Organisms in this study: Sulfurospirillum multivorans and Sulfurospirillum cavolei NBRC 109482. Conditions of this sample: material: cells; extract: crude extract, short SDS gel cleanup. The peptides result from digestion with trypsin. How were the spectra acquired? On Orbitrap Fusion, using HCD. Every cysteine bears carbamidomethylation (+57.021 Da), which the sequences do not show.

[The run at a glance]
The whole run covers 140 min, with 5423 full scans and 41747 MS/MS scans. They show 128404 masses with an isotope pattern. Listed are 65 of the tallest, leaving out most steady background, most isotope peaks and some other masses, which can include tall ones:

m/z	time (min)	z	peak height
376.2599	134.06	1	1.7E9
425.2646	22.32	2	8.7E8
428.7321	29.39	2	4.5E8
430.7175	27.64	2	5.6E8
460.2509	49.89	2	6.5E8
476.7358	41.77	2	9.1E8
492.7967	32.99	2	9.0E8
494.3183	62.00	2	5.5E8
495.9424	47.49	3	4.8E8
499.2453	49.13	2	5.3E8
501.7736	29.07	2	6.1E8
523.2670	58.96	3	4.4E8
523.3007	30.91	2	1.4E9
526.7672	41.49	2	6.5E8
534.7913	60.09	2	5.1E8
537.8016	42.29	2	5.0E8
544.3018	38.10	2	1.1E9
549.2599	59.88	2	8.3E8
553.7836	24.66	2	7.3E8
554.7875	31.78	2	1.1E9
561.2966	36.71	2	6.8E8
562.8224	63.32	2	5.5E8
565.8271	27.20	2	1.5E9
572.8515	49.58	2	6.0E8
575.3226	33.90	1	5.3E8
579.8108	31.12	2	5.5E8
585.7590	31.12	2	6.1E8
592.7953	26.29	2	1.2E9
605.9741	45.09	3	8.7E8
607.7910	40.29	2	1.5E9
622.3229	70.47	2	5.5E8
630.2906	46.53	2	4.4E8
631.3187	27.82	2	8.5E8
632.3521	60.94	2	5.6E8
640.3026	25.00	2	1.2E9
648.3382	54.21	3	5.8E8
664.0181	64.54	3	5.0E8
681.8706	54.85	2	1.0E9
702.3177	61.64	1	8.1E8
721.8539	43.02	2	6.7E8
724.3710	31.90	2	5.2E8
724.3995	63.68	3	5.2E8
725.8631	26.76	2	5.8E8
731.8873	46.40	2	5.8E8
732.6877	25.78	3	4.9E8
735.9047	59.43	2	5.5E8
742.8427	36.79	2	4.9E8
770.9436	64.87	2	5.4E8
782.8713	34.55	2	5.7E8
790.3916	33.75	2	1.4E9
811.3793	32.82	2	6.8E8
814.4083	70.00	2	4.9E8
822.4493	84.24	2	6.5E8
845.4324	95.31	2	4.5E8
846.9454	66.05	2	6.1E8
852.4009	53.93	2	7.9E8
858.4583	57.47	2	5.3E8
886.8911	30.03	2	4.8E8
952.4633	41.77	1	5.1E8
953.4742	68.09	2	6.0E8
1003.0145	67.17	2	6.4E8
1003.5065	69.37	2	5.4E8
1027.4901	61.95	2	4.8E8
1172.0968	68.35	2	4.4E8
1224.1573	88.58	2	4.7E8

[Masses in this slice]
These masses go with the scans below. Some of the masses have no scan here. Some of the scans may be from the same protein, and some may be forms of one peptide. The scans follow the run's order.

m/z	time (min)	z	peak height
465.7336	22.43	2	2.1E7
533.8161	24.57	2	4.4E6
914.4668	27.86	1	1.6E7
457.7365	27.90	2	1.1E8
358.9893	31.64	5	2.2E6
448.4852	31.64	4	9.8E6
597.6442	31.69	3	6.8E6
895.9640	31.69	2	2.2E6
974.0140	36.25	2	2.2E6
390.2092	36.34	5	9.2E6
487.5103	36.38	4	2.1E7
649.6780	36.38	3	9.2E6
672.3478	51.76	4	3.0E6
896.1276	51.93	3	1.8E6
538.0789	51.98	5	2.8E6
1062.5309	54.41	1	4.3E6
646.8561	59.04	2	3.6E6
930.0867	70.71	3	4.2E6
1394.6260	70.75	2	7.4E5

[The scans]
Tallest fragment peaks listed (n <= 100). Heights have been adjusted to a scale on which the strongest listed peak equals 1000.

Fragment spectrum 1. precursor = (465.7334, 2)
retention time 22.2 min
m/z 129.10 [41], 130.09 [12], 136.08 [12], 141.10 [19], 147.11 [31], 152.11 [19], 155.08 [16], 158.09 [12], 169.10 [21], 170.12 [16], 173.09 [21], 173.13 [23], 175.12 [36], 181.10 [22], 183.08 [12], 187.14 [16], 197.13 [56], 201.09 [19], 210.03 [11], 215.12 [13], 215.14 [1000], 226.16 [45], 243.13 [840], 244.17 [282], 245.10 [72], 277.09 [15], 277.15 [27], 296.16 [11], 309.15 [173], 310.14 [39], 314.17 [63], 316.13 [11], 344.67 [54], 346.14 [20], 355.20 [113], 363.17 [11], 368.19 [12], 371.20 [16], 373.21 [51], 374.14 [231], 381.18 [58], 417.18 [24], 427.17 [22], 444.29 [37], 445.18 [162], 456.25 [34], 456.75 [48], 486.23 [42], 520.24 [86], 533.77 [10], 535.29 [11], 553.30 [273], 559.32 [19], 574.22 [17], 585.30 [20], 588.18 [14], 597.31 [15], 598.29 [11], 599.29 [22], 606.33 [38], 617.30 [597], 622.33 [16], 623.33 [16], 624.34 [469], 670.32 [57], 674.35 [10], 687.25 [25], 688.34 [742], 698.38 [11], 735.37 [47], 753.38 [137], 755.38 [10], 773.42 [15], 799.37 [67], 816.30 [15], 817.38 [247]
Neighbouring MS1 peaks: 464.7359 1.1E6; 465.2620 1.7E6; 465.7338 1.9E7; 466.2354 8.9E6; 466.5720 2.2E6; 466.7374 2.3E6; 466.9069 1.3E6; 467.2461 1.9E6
Suggested sequence: LEAPM[Oxidation]EPK
Probability: 99%
Protein: Fumarate reductase iron-sulfur subunit (frdB, A0AA86ALI7)
Annotation:
147.11 y1
244.17 y2
373.21 y3
520.24 y4
617.30 y5
309.15 y5++
688.34 y6
344.67 y6++
817.38 y7
243.13 b2
314.17 b3
129.10 y1-H2O
130.09 y1-NH3
226.16 y2-H2O
355.20 y3-H2O
456.25 y4-CH4SO
553.30 y5-CH4SO
599.29 y5-H2O
277.15 y5-CH4SO++
624.34 y6-CH4SO
670.32 y6-H2O
753.38 y7-CH4SO
799.37 y7-H2O
296.16 b3-H2O
215.14 a2
141.10 int AP-CO
169.10 int AP
173.09 int EA-CO
183.08 int EA-H2O
201.09 int EA
245.10 int PM[Oxidation]
277.09 int M[Oxidation]E
316.13 int APM[Oxidation]
374.14 int PM[Oxidation]E
445.18 int EAPM[Oxidation]

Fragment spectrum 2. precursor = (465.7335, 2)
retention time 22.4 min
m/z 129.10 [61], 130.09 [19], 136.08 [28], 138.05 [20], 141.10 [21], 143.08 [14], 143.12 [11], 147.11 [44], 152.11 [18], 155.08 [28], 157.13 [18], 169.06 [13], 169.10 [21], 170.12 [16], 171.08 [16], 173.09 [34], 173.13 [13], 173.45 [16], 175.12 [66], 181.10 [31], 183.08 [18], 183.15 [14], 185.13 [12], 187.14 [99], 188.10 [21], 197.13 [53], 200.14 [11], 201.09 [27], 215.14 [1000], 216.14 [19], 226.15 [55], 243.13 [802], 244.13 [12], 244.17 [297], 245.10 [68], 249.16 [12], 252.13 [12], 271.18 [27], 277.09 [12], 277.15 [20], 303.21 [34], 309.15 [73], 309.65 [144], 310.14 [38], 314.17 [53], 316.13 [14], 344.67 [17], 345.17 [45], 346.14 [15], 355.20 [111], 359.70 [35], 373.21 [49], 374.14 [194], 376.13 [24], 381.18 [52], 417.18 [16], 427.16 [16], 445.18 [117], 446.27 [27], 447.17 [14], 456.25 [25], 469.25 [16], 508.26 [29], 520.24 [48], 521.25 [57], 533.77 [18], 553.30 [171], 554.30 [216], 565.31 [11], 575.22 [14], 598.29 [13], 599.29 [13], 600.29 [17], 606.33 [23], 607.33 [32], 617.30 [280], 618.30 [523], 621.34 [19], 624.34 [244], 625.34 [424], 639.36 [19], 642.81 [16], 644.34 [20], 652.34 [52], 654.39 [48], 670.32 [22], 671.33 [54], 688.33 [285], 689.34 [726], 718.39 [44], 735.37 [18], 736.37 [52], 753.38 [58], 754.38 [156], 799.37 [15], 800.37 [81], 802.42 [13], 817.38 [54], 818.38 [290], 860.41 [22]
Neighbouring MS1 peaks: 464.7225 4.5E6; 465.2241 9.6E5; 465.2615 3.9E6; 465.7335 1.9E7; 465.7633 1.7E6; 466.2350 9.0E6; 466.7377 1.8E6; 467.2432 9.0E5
Same precursor as scan 1 and at about the same time. Shared peaks include that scan's y2, y3, y4, y5, y5++, y6, y6++ and y7.
Suggested sequence: LEAPM[Oxidation]EPK
Probability: 99%
Protein: Fumarate reductase iron-sulfur subunit (frdB, A0AA86ALI7)
Annotation:
147.11 y1
244.17 y2
373.21 y3
520.24 y4
617.30 y5
309.15 y5++
688.33 y6
344.67 y6++
817.38 y7
243.13 b2
314.17 b3
129.10 y1-H2O
130.09 y1-NH3
226.15 y2-H2O
355.20 y3-H2O
456.25 y4-CH4SO
553.30 y5-CH4SO
599.29 y5-H2O
277.15 y5-CH4SO++
624.34 y6-CH4SO
670.32 y6-H2O
753.38 y7-CH4SO
799.37 y7-H2O
215.14 a2
316.13 int APM[Oxidation]
374.14 int PM[Oxidation]E
445.18 int EAPM[Oxidation]

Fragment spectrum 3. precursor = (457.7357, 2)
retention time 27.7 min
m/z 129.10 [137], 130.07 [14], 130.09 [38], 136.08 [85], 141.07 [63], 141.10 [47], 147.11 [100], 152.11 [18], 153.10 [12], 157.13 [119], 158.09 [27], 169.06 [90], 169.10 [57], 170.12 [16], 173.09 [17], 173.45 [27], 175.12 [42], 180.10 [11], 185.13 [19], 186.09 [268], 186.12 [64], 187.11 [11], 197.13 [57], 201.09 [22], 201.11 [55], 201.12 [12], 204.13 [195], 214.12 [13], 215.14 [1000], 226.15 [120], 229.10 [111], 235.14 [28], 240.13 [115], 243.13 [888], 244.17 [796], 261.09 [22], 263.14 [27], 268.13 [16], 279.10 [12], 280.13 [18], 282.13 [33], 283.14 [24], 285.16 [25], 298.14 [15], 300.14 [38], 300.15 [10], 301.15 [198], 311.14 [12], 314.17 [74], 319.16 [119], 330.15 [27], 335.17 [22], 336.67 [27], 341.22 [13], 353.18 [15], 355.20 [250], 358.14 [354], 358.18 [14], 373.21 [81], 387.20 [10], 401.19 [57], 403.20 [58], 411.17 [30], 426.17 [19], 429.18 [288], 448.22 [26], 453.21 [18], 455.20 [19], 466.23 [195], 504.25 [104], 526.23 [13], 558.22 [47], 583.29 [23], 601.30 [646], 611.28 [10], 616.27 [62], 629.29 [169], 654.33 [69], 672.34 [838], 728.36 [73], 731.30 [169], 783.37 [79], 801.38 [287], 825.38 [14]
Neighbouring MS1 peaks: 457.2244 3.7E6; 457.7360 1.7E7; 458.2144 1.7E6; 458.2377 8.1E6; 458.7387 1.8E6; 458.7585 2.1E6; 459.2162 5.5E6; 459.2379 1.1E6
Compared with scan 1, the neutral mass is about 16.00 Da lighter. Recurring here: that scan's b2, b3, y1, y2 and y3. Shifted by that mass, divided by the ion's charge: that scan's y4 to 504.25, y5 to 601.30, y5++ to 301.15, y6 to 672.34, y6++ to 336.67.
Suggested sequence: LEAPMEPK
Probability: 99%
Protein: Fumarate reductase iron-sulfur subunit (frdB, A0AA86ALI7)
Annotation:
147.11 y1
244.17 y2
373.21 y3
504.25 y4
601.30 y5
301.15 y5++
672.34 y6
336.67 y6++
801.38 y7
243.13 b2
314.17 b3
129.10 y1-H2O
130.09 y1-NH3
226.15 y2-H2O
355.20 y3-H2O
583.29 y5-H2O
654.33 y6-H2O
783.37 y7-H2O
215.14 a2
141.10 int AP-CO
169.10 int AP
173.09 int EA-CO
201.09 int EA
201.11 int PM-CO
229.10 int PM
261.09 int ME
280.13 int EAP-H2O
298.14 int EAP
300.14 int APM
358.14 int PME
429.18 int EAPM
455.20 int PMEP

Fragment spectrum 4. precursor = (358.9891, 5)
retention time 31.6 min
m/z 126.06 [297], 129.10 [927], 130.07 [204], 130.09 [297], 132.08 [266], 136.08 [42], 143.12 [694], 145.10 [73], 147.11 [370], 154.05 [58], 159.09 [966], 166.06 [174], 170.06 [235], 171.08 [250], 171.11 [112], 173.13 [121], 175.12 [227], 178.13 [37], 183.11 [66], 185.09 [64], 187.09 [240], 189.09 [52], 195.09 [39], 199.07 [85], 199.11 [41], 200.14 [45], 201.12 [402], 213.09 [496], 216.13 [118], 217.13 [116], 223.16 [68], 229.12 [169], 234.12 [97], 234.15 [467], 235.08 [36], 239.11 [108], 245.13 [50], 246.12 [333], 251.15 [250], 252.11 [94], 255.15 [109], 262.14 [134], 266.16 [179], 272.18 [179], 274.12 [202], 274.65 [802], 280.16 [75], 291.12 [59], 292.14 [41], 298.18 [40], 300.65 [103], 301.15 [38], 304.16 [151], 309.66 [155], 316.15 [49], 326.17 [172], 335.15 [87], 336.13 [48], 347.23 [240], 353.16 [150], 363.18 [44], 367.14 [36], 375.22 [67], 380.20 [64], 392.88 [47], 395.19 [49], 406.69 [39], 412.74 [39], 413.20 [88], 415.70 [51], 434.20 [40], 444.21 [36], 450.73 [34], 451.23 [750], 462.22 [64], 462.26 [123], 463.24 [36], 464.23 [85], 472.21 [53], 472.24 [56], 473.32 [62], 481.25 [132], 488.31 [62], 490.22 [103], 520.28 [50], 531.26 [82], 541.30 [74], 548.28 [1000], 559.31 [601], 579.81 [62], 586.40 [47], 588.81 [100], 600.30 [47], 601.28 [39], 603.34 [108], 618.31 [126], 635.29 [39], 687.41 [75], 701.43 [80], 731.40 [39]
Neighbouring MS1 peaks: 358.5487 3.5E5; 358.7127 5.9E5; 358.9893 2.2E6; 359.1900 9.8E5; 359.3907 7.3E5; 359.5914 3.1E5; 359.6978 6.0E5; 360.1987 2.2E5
Suggested sequence: VESWIHTNHKPDISK
Probability: 99%
Protein: Fumarate reductase iron-sulfur subunit (frdB, A0AA86ALI7)
Annotation:
147.11 y1
234.15 y2
347.23 y3
462.26 y4
559.31 y5
280.16 y5++
687.41 y6
412.74 y7++
520.28 y9++
588.81 y10++
392.88 y10+++
229.12 b2
316.15 b3
129.10 y1-H2O
130.09 y1-NH3
216.13 y2-H2O
541.30 y5-H2O
579.81 y10-H2O++
201.12 a2
326.17 int PDI
335.15 int HTN-H2O
353.16 int HTN
380.20 int NHK
413.20 int PDIS
481.25 int TNHK
490.22 int HTNH
159.09 imm. W

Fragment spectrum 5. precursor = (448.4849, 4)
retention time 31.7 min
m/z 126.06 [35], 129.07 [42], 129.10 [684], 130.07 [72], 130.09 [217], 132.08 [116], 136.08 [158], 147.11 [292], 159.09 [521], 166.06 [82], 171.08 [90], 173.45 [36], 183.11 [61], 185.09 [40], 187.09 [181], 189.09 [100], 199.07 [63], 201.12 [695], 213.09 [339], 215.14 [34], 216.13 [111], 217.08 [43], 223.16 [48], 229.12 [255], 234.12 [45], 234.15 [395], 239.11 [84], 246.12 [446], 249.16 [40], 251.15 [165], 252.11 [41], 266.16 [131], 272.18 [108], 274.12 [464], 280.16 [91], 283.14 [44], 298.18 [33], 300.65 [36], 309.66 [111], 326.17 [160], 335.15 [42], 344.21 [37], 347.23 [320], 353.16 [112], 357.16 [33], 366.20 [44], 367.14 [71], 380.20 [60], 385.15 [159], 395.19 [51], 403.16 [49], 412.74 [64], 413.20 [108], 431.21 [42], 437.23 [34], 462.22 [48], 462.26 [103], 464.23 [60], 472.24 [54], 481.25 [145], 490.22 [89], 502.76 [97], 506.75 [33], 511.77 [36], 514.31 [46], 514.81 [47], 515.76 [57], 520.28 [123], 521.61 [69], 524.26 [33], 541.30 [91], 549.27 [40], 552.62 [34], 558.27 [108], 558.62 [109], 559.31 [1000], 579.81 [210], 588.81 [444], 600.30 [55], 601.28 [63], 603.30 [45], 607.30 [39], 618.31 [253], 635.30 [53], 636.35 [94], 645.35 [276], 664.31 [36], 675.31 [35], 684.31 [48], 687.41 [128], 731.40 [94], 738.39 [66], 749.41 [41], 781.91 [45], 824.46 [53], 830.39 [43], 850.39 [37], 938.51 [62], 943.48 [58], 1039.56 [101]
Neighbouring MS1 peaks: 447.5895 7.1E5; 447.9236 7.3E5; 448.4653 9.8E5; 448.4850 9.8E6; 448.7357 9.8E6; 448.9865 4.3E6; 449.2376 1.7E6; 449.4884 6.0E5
The same neutral mass as scan 4, in a different charge state and at about the same time. The peaks in common include that scan's y3, y4, y5, y5++, y6, y7++, y9++ and y10++.
Suggested sequence: VESWIHTNHKPDISK
Probability: 99%
Protein: Fumarate reductase iron-sulfur subunit (frdB, A0AA86ALI7)
Annotation:
147.11 y1
234.15 y2
347.23 y3
462.26 y4
559.31 y5
280.16 y5++
687.41 y6
344.21 y6++
824.46 y7
412.74 y7++
938.51 y8
1039.56 y9
520.28 y9++
588.81 y10++
645.35 y11++
738.39 y12++
781.91 y13++
521.61 y13+++
229.12 b2
129.10 y1-H2O
130.09 y1-NH3
216.13 y2-H2O
541.30 y5-H2O
511.77 y9-NH3++
579.81 y10-H2O++
636.35 y11-H2O++
201.12 a2
185.09 int PD-CO
189.09 int ES-CO
199.07 int ES-H2O
213.09 int PD
217.08 int ES
223.16 int IH-CO
239.11 int HT
246.12 int SW-CO
251.15 int IH
252.11 int NH
266.16 int HK
274.12 int SW
326.17 int PDI
335.15 int HTN-H2O
353.16 int HTN
380.20 int NHK
385.15 int ESW-H2O
403.16 int ESW
413.20 int PDIS
437.23 int WIH
481.25 int TNHK
490.22 int HTNH
524.26 int SWIH
159.09 imm. W

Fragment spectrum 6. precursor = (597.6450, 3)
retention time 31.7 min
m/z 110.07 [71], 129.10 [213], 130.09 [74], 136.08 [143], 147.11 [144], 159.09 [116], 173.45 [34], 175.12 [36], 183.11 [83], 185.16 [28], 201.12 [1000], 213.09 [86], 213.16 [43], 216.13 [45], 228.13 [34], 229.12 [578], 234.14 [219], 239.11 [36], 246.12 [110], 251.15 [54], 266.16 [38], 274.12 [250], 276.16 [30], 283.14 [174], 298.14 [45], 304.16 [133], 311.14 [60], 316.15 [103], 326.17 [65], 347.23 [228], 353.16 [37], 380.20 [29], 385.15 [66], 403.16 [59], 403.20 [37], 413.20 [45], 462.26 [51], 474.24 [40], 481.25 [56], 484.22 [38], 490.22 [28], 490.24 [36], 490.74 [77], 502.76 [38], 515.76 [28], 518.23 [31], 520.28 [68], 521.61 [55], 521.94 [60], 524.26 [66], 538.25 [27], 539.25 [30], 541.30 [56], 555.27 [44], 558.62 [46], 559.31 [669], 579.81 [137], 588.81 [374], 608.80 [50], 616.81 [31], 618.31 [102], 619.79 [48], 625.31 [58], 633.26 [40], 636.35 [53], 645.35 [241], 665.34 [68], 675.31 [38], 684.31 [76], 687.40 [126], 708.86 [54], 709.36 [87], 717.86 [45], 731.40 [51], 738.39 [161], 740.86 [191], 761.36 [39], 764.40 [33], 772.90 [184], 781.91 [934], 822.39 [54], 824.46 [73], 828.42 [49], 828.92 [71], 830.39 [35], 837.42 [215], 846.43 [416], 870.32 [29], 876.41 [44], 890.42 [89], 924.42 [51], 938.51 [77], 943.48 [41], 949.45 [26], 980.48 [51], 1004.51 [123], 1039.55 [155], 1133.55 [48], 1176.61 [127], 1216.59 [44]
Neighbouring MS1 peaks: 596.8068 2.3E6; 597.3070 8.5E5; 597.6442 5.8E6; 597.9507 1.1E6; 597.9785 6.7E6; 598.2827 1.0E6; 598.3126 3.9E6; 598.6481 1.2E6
The same neutral mass as scan 5, in a different charge state and at about the same time. Shared peaks include that scan's y8, y9, y9++, y10++, y11++, y12++, y13++ and y13+++.
Suggested sequence: VESWIHTNHKPDISK
Probability: 99%
Protein: Fumarate reductase iron-sulfur subunit (frdB, A0AA86ALI7)
Annotation:
147.11 y1
234.14 y2
347.23 y3
462.26 y4
559.31 y5
687.40 y6
824.46 y7
938.51 y8
1039.55 y9
520.28 y9++
1176.61 y10
588.81 y10++
645.35 y11++
738.39 y12++
781.91 y13++
521.61 y13+++
846.43 y14++
229.12 b2
316.15 b3
616.81 b10++
665.34 b11++
129.10 y1-H2O
130.09 y1-NH3
216.13 y2-H2O
541.30 y5-H2O
579.81 y10-H2O++
636.35 y11-H2O++
772.90 y13-H2O++
837.42 y14-H2O++
298.14 b3-H2O
484.22 b4-H2O
949.45 b8-H2O
201.12 a2
213.09 int PD
239.11 int HT
246.12 int SW-CO
251.15 int IH
266.16 int HK
274.12 int SW
326.17 int PDI
353.16 int HTN
380.20 int NHK
385.15 int ESW-H2O
403.16 int ESW
413.20 int PDIS
481.25 int TNHK
490.22 int HTNH
524.26 int SWIH
110.07 imm. H
159.09 imm. W
521.94 y13+++ isotope
Probably mixed in: FYLEEGKYKDDNGGR, 3+, precursor 597.62. Ions: y1 175.12, b2 311.14, y4 403.20, y5 518.23, y6 633.26, y7 761.36, y8 924.42

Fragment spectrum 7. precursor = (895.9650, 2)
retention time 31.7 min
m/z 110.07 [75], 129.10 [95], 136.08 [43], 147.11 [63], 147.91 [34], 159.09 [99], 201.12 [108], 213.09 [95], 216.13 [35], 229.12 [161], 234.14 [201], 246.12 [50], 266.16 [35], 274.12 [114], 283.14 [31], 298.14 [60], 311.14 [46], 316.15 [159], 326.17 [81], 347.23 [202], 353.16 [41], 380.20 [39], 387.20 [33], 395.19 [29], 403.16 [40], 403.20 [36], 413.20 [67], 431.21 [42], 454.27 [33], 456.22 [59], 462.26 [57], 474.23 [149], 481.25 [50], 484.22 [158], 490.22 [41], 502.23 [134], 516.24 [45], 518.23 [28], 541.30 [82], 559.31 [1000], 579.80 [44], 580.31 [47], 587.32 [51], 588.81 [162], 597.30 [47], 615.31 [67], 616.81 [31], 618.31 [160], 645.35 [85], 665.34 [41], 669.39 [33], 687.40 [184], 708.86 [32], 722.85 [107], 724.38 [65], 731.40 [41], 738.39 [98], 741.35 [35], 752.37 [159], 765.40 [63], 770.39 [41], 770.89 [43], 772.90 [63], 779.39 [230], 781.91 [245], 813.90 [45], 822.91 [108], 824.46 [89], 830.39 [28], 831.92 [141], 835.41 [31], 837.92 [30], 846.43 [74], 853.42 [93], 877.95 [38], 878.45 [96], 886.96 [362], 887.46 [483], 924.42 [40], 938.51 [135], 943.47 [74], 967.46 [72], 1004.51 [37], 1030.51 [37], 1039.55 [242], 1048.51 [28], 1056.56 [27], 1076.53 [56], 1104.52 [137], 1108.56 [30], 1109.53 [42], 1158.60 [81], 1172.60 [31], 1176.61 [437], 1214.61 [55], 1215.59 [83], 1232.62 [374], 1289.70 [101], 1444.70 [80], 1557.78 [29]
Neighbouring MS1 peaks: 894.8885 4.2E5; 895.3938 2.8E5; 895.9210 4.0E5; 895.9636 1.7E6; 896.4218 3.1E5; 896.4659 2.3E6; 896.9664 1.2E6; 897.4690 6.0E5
The same neutral mass as scan 6, at another charge and at about the same time. Shared peaks include scan 6's y8, y9, y10, y10++, y11++, y12++, y13++ and y14++.
Suggested sequence: VESWIHTNHKPDISK
Probability: 99%
Protein: Fumarate reductase iron-sulfur subunit (frdB, A0AA86ALI7)
Annotation:
147.11 y1
234.14 y2
347.23 y3
462.26 y4
559.31 y5
687.40 y6
824.46 y7
938.51 y8
1039.55 y9
1176.61 y10
588.81 y10++
1289.70 y11
645.35 y11++
738.39 y12++
781.91 y13++
846.43 y14++
229.12 b2
316.15 b3
502.23 b4
615.31 b5
752.37 b6
853.42 b7
967.46 b8
1104.52 b9
1232.62 b10
616.81 b10++
665.34 b11++
1444.70 b12
722.85 b12++
1557.78 b13
779.39 b13++
822.91 b14++
129.10 y1-H2O
216.13 y2-H2O
541.30 y5-H2O
669.39 y6-H2O
1158.60 y10-H2O
579.80 y10-H2O++
772.90 y13-H2O++
837.92 y14-NH3++
298.14 b3-H2O
484.22 b4-H2O
597.30 b5-H2O
835.41 b7-H2O
1214.61 b10-H2O
1215.59 b10-NH3
770.39 b13-H2O++
770.89 b13-NH3++
813.90 b14-H2O++
201.12 a2
474.23 a4
587.32 a5
724.38 a6
1076.53 a9
886.96 p-H2O++
887.46 p-NH3++
213.09 int PD
246.12 int SW-CO
266.16 int HK
274.12 int SW
326.17 int PDI
353.16 int HTN
380.20 int NHK
387.20 int SWI
403.16 int ESW
413.20 int PDIS
454.27 int KPDI
481.25 int TNHK
490.22 int HTNH
516.24 int ESWI
110.07 imm. H
159.09 imm. W
580.31 y10-H2O++ isotope

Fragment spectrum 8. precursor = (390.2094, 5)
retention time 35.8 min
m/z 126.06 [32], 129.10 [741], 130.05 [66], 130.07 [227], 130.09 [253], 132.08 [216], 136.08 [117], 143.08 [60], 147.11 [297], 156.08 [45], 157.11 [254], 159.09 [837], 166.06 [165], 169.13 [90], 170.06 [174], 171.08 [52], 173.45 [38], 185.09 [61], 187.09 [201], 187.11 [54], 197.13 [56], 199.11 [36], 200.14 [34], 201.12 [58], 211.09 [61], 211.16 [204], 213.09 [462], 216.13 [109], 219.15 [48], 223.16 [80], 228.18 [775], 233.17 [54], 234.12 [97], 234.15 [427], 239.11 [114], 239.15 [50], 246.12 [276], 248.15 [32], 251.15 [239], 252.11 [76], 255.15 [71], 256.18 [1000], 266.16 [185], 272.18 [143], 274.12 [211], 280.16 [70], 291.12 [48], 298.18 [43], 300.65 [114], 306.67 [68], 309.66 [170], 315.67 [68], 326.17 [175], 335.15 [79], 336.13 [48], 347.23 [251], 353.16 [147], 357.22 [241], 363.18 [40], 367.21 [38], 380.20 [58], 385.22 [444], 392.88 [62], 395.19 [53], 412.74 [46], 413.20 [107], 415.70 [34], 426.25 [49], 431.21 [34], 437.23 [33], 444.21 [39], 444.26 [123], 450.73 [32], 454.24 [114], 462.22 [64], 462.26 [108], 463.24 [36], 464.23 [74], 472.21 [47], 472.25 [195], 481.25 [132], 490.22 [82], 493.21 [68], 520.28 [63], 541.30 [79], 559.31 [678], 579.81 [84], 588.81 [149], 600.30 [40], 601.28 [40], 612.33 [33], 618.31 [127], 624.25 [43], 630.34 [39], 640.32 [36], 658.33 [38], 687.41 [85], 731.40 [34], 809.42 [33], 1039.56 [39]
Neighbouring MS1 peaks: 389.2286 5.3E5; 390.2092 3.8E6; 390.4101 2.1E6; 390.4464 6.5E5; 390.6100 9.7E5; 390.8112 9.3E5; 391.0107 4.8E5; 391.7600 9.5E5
Compared with scan 7, this peptide measures about 156.10 Da heavier. Recurring here: that scan's y1, y2, y3, y4, y5, y6, y9 and y10++. Moved by the same mass: that scan's b2 to 385.22 (b3 here), b3 to 472.25 (b4 here), b4 to 658.33 (b5 here).
Suggested sequence: RVESWIHTNHKPDISK
Probability: 99%
Protein: Fumarate reductase iron-sulfur subunit (frdB, A0AA86ALI7)
Annotation:
147.11 y1
234.15 y2
347.23 y3
462.26 y4
559.31 y5
280.16 y5++
687.41 y6
412.74 y7++
1039.56 y9
520.28 y9++
588.81 y10++
392.88 y10+++
256.18 b2
385.22 b3
472.25 b4
658.33 b5
129.10 y1-H2O
130.09 y1-NH3
216.13 y2-H2O
541.30 y5-H2O
579.81 y10-H2O++
239.15 b2-NH3
367.21 b3-H2O
454.24 b4-H2O
640.32 b5-H2O
228.18 a2
357.22 a3
444.26 a4
630.34 a5
185.09 int PD-CO
201.12 int IS
213.09 int PD
223.16 int IH-CO
239.11 int HT
246.12 int SW-CO
251.15 int IH
252.11 int NH
266.16 int HK
274.12 int SW
326.17 int PDI
335.15 int HTN-H2O
353.16 int HTN
380.20 int NHK
413.20 int PDIS
437.23 int WIH
481.25 int TNHK
490.22 int HTNH
159.09 imm. W

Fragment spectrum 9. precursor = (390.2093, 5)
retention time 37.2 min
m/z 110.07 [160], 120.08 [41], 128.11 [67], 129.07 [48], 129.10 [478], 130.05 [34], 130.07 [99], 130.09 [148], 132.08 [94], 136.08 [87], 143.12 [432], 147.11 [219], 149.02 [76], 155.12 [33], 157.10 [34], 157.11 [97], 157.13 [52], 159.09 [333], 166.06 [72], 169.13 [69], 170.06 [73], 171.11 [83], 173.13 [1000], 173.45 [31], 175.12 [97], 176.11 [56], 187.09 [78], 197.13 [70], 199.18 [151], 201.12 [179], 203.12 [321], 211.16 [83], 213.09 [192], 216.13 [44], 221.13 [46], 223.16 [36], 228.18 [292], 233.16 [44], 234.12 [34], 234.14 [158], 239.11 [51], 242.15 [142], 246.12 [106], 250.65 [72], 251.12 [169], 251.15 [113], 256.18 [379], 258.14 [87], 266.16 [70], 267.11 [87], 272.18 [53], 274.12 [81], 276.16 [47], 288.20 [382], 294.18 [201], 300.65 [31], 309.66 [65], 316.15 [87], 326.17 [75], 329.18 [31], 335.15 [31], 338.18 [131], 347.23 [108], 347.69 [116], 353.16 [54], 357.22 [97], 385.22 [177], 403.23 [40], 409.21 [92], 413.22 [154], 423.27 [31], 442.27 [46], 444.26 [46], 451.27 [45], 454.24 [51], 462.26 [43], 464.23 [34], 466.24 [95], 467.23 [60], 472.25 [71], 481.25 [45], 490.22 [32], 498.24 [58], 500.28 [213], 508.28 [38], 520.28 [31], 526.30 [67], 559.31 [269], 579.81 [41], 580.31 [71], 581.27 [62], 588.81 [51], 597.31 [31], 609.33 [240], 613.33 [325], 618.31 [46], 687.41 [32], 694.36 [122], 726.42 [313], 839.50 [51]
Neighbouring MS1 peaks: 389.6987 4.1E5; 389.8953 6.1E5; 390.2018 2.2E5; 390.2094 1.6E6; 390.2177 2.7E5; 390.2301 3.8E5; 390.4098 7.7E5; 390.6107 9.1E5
The same precursor as scan 8. The peaks in common include that scan's y1, y2, y3, y4, y5, y6, y9++ and y10++.
Suggested sequence: RVESWIHTNHKPDISK
Probability: 99%
Protein: Fumarate reductase iron-sulfur subunit (frdB, A0AA86ALI7)
Annotation:
147.11 y1
234.14 y2
347.23 y3
462.26 y4
559.31 y5
687.41 y6
520.28 y9++
588.81 y10++
256.18 b2
385.22 b3
472.25 b4
129.10 y1-H2O
130.09 y1-NH3
216.13 y2-H2O
579.81 y10-H2O++
120.08 b2-NH3++
454.24 b4-H2O
228.18 a2
357.22 a3
444.26 a4
316.15 int VES
326.17 int PDI
335.15 int HTN-H2O
353.16 int HTN
466.24 int IHTN
481.25 int TNHK
490.22 int HTNH
110.07 imm. H
159.09 imm. W
Probably mixed in: TVGAILSLHEK, 3+, precursor 389.90. Ions: b2 201.12, b3 258.14, y2 276.16, b4 329.18, y3 413.22, y4 526.30, y5 613.33, y6 726.42, y7 839.50

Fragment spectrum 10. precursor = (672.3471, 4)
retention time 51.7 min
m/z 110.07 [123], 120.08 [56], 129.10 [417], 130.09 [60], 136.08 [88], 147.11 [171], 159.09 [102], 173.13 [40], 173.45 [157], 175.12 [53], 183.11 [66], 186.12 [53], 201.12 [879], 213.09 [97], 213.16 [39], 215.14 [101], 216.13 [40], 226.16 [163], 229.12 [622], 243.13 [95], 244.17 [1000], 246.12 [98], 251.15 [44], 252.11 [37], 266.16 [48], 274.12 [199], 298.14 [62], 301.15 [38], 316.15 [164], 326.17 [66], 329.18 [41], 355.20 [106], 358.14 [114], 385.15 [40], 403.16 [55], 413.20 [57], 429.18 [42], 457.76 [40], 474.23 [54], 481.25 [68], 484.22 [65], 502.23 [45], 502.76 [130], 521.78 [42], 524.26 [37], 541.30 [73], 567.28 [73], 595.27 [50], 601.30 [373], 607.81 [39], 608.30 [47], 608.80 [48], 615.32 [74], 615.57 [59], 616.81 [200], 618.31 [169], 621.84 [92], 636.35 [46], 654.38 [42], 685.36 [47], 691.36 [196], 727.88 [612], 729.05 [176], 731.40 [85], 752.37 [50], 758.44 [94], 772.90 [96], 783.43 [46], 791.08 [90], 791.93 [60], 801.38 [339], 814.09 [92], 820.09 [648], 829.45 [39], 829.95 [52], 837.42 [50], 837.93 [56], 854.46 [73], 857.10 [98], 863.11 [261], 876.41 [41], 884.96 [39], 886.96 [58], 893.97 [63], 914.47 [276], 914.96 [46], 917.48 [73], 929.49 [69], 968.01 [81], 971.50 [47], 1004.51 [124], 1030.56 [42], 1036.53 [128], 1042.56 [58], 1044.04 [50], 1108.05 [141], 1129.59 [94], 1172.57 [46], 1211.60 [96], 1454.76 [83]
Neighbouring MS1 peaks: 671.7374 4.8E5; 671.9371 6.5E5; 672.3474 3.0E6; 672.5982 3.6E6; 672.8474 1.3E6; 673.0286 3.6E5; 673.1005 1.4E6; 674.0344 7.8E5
Relative to scan 7, the neutral mass is about 895.44 Da heavier. Recurring here: scan 7's b2, b3, b4, b5, b6, b10++ and y1. Moved by the same mass, divided by the ion's charge: scan 7's y2 to 1129.59 (y10 here), y5 to 1454.76 (y13 here), y10++ to 1036.53 (y18++ here).
Suggested sequence: VESWIHTNHKPDISKLEAPMEPK
Probability: 99%
Protein: Fumarate reductase iron-sulfur subunit (frdB, A0AA86ALI7)
Annotation:
147.11 y1
244.17 y2
601.30 y5
301.15 y5++
801.38 y7
914.47 y8
1042.56 y9
521.78 y9++
1129.59 y10
621.84 y11++
1454.76 y13
727.88 y13++
791.93 y14++
917.48 y16++
968.01 y17++
1036.53 y18++
691.36 y18+++
729.05 y19+++
791.08 y20+++
820.09 y21+++
863.11 y22+++
229.12 b2
316.15 b3
502.23 b4
615.32 b5
752.37 b6
616.81 b10++
886.96 b15++
129.10 y1-H2O
130.09 y1-NH3
226.16 y2-H2O
355.20 y3-H2O
298.14 b3-H2O
484.22 b4-H2O
607.81 b10-H2O++
608.30 b10-NH3++
201.12 a2
474.23 a4
213.09 int PD
215.14 int LE-CO
216.13 int SK
243.13 int LE
246.12 int SW-CO
251.15 int IH
252.11 int NH
266.16 int HK
274.12 int SW
326.17 int PDI
358.14 int PME
385.15 int ESW-H2O
403.16 int ESW
413.20 int PDIS
429.18 int EAPM
481.25 int TNHK
524.26 int SWIH
541.30 int PDISK
654.38 int PDISKL
110.07 imm. H
159.09 imm. W

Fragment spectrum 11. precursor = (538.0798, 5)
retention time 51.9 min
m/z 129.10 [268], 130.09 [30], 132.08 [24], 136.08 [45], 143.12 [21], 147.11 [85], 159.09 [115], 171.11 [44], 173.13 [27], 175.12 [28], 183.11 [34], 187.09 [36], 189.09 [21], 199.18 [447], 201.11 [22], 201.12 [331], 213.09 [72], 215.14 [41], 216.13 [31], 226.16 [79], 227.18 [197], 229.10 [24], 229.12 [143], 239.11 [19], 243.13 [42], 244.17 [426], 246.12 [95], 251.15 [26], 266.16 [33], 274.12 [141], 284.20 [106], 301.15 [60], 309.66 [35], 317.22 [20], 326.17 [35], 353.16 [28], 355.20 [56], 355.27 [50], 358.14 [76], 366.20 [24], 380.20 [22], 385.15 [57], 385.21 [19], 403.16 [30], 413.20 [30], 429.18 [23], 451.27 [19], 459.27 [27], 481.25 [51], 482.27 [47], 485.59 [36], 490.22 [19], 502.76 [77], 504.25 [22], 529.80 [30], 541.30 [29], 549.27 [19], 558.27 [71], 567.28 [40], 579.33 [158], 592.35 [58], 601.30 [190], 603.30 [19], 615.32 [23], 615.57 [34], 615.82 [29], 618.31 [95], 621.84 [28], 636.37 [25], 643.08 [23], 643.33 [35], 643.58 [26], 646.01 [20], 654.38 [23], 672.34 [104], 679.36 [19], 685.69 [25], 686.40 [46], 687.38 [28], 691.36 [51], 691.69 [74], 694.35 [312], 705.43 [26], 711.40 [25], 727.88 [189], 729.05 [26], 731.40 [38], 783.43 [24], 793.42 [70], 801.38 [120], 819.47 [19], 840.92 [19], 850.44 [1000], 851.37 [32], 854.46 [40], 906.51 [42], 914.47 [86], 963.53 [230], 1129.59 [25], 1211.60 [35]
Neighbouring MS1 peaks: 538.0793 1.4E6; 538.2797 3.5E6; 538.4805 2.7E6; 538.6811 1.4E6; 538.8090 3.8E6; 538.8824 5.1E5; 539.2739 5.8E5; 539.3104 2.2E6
Same neutral mass as scan 10, in a different charge state and at about the same time. The peaks in common include that scan's y5++, y7, y8, y10, y11++, y13++, y18+++ and y19+++.
Suggested sequence: VESWIHTNHKPDISKLEAPMEPK
Probability: 99%
Protein: Fumarate reductase iron-sulfur subunit (frdB, A0AA86ALI7)
Annotation:
147.11 y1
244.17 y2
504.25 y4
601.30 y5
301.15 y5++
672.34 y6
801.38 y7
914.47 y8
1129.59 y10
621.84 y11++
679.36 y12++
727.88 y13++
485.59 y13+++
691.36 y18+++
729.05 y19+++
229.12 b2
615.32 b5
129.10 y1-H2O
130.09 y1-NH3
226.16 y2-H2O
355.20 y3-H2O
201.12 a2
326.17 int PDI
353.16 int HTN
358.14 int PME
380.20 int NHK
385.15 int ESW-H2O
403.16 int ESW
413.20 int PDIS
429.18 int EAPM
481.25 int TNHK
490.22 int HTNH
541.30 int PDISK
654.38 int PDISKL
159.09 imm. W
691.69 y18+++ isotope
Probably mixed in: ILGVDGALYR, 2+, precursor 538.81. Ions: y1 175.12, b2 227.18, b3 284.20, y3 451.27, y5 579.33, y6 694.35, y7 793.42, y8 850.44, y9 963.53

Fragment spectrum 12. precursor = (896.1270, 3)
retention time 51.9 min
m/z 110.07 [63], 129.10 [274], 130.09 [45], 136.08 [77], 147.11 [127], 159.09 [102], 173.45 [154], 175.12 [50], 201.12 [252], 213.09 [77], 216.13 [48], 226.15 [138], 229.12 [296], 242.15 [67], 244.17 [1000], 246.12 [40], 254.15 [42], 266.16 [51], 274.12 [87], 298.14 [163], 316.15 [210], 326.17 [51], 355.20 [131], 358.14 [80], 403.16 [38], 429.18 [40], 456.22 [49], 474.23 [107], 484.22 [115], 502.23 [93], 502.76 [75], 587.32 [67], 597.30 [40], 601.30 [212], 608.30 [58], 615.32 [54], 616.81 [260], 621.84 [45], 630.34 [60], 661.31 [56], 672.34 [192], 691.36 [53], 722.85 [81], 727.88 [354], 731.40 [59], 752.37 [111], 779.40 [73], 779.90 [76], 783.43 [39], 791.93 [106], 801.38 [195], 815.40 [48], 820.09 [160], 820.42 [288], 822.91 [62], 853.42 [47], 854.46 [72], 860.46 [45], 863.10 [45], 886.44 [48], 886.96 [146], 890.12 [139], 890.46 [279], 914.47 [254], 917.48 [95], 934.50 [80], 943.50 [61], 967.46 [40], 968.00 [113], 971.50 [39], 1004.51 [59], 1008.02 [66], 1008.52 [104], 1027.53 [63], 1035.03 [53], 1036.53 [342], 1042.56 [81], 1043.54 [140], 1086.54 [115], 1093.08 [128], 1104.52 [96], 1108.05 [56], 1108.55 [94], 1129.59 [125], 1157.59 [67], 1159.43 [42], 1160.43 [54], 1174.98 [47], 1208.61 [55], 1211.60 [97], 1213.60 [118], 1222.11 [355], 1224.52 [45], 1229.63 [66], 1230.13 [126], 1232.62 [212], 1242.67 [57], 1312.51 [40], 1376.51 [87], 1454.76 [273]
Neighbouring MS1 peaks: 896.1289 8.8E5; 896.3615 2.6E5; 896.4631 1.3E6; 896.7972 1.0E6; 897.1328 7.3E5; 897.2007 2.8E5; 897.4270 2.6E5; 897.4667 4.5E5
The same neutral mass as scan 10, at another charge and at about the same time. Recurring here: that scan's y13, y13++, y14++, y16++, y17++, y18++, y21+++ and y22+++.
Suggested sequence: VESWIHTNHKPDISKLEAPMEPK
Probability: 99%
Protein: Fumarate reductase iron-sulfur subunit (frdB, A0AA86ALI7)
Annotation:
147.11 y1
244.17 y2
601.30 y5
672.34 y6
801.38 y7
914.47 y8
1042.56 y9
1129.59 y10
1242.67 y11
621.84 y11++
1454.76 y13
727.88 y13++
791.93 y14++
860.46 y15++
917.48 y16++
968.00 y17++
1036.53 y18++
1093.08 y19++
1229.63 y21++
820.09 y21+++
863.10 y22+++
229.12 b2
316.15 b3
502.23 b4
615.32 b5
752.37 b6
853.42 b7
967.46 b8
1104.52 b9
1232.62 b10
616.81 b10++
722.85 b12++
779.40 b13++
822.91 b14++
886.96 b15++
943.50 b16++
1008.02 b17++
1043.54 b18++
1157.59 b20++
1222.11 b21++
129.10 y1-H2O
130.09 y1-NH3
226.15 y2-H2O
355.20 y3-H2O
1027.53 y18-H2O++
298.14 b3-H2O
484.22 b4-H2O
597.30 b5-H2O
608.30 b10-NH3++
934.50 b16-H2O++
1035.03 b18-NH3++
1213.60 b21-NH3++
201.12 a2
474.23 a4
587.32 a5
890.12 p-H2O+++
890.46 p-NH3+++
213.09 int PD
216.13 int SK
246.12 int SW-CO
266.16 int HK
274.12 int SW
326.17 int PDI
358.14 int PME
403.16 int ESW
429.18 int EAPM
110.07 imm. H
159.09 imm. W
779.90 b13++ isotope
820.42 y21+++ isotope
1008.52 b17++ isotope
1230.13 y21++ isotope

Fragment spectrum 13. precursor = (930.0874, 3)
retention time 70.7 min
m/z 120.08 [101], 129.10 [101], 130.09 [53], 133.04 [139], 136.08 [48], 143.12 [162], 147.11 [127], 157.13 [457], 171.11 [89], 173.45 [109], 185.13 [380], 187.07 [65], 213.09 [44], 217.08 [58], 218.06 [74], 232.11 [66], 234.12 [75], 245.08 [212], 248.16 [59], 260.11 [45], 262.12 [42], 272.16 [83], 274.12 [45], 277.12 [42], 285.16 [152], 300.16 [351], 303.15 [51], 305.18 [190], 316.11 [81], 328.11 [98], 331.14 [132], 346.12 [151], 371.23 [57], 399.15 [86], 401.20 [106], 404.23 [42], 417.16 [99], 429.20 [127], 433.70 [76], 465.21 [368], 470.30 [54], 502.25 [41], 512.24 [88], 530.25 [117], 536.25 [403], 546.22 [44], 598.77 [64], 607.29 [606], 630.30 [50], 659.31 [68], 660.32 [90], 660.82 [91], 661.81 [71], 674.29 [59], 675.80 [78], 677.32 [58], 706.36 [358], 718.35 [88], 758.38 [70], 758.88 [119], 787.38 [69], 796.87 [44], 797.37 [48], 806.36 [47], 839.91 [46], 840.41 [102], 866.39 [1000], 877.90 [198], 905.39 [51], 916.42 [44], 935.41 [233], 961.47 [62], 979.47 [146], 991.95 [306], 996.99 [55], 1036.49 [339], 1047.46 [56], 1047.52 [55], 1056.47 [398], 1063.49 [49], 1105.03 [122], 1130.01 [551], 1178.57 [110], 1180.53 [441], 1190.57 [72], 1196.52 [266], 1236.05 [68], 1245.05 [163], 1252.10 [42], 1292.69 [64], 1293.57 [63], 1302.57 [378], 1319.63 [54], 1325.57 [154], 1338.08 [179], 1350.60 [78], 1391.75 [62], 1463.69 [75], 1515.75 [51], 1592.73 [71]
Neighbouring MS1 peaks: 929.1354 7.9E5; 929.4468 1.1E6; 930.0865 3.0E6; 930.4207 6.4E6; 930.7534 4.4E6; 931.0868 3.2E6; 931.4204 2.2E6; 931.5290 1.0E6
Suggested sequence: LADETFELDRCIECGICVAACGTK
Probability: 99%
Protein: Fumarate reductase iron-sulfur subunit (frdB, A0AA86ALI7)
Annotation:
147.11 y1
248.16 y2
305.18 y3
465.21 y4
536.25 y5
607.29 y6
706.36 y7
866.39 y8
433.70 y8++
979.47 y9
1036.49 y10
1196.52 y11
598.77 y11++
1325.57 y12
877.90 y15++
935.41 y16++
991.95 y17++
1056.47 y18++
1130.01 y19++
1180.53 y20++
1245.05 y21++
1302.57 y22++
1338.08 y23++
185.13 b2
300.16 b3
429.20 b4
530.25 b5
677.32 b6
806.36 b7
1190.57 b10
1350.60 b11
675.80 b11++
1463.69 b12
1592.73 b13
796.87 b13++
905.39 b15++
129.10 y1-H2O
130.09 y1-NH3
1047.46 y18-H2O++
1236.05 y21-H2O++
1293.57 y22-H2O++
512.24 b5-H2O
659.31 b6-H2O
157.13 a2
272.16 a3
401.20 a4
502.25 a5
143.12 int GI-CO
171.11 int GI
187.07 int AD
217.08 int DE-CO
218.06 int CG
232.11 int CV-CO
245.08 int DE
260.11 int CV
274.12 int CI
277.12 int FE
316.11 int ADE
328.11 int DET-H2O
331.14 int CGI
346.12 int DET
417.16 int ADET
120.08 imm. F
133.04 imm. C(cam)
797.37 b13++ isotope
Probably mixed in: TAVVVVDQAQVYSLGLAK, 2+, precursor 931.03. Ions: b4 371.23, b5 470.30, y12 1292.69, y13 1391.75

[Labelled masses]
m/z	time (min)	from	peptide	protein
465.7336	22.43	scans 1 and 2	LEAPM[Oxidation]EPK	frdB
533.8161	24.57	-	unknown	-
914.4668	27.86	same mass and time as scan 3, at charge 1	LEAPMEPK	frdB
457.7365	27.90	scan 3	LEAPMEPK	frdB
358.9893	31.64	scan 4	VESWIHTNHKPDISK	frdB
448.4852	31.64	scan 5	VESWIHTNHKPDISK	frdB
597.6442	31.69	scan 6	VESWIHTNHKPDISK	frdB
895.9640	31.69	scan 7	VESWIHTNHKPDISK	frdB
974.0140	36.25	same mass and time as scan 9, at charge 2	RVESWIHTNHKPDISK	frdB
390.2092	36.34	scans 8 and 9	RVESWIHTNHKPDISK	frdB
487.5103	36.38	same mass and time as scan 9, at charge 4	RVESWIHTNHKPDISK	frdB
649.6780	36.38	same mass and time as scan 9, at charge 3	RVESWIHTNHKPDISK	frdB
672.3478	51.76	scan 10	VESWIHTNHKPDISKLEAPMEPK	frdB
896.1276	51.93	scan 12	VESWIHTNHKPDISKLEAPMEPK	frdB
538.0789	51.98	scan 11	VESWIHTNHKPDISKLEAPMEPK	frdB
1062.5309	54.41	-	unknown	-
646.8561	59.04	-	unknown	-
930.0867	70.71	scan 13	LADETFELDRCIECGICVAACGTK	frdB
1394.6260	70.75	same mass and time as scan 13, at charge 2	LADETFELDRCIECGICVAACGTK	frdB

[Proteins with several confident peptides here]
- Scans 1, 2, 3, 4, 5, 6, 7, 8, 9, 10, 11, 12 and 13: 5 peptides of Fumarate reductase iron-sulfur subunit (frdB, A0AA86ALI7). These scans cover residues 108-155 of its 230 residues.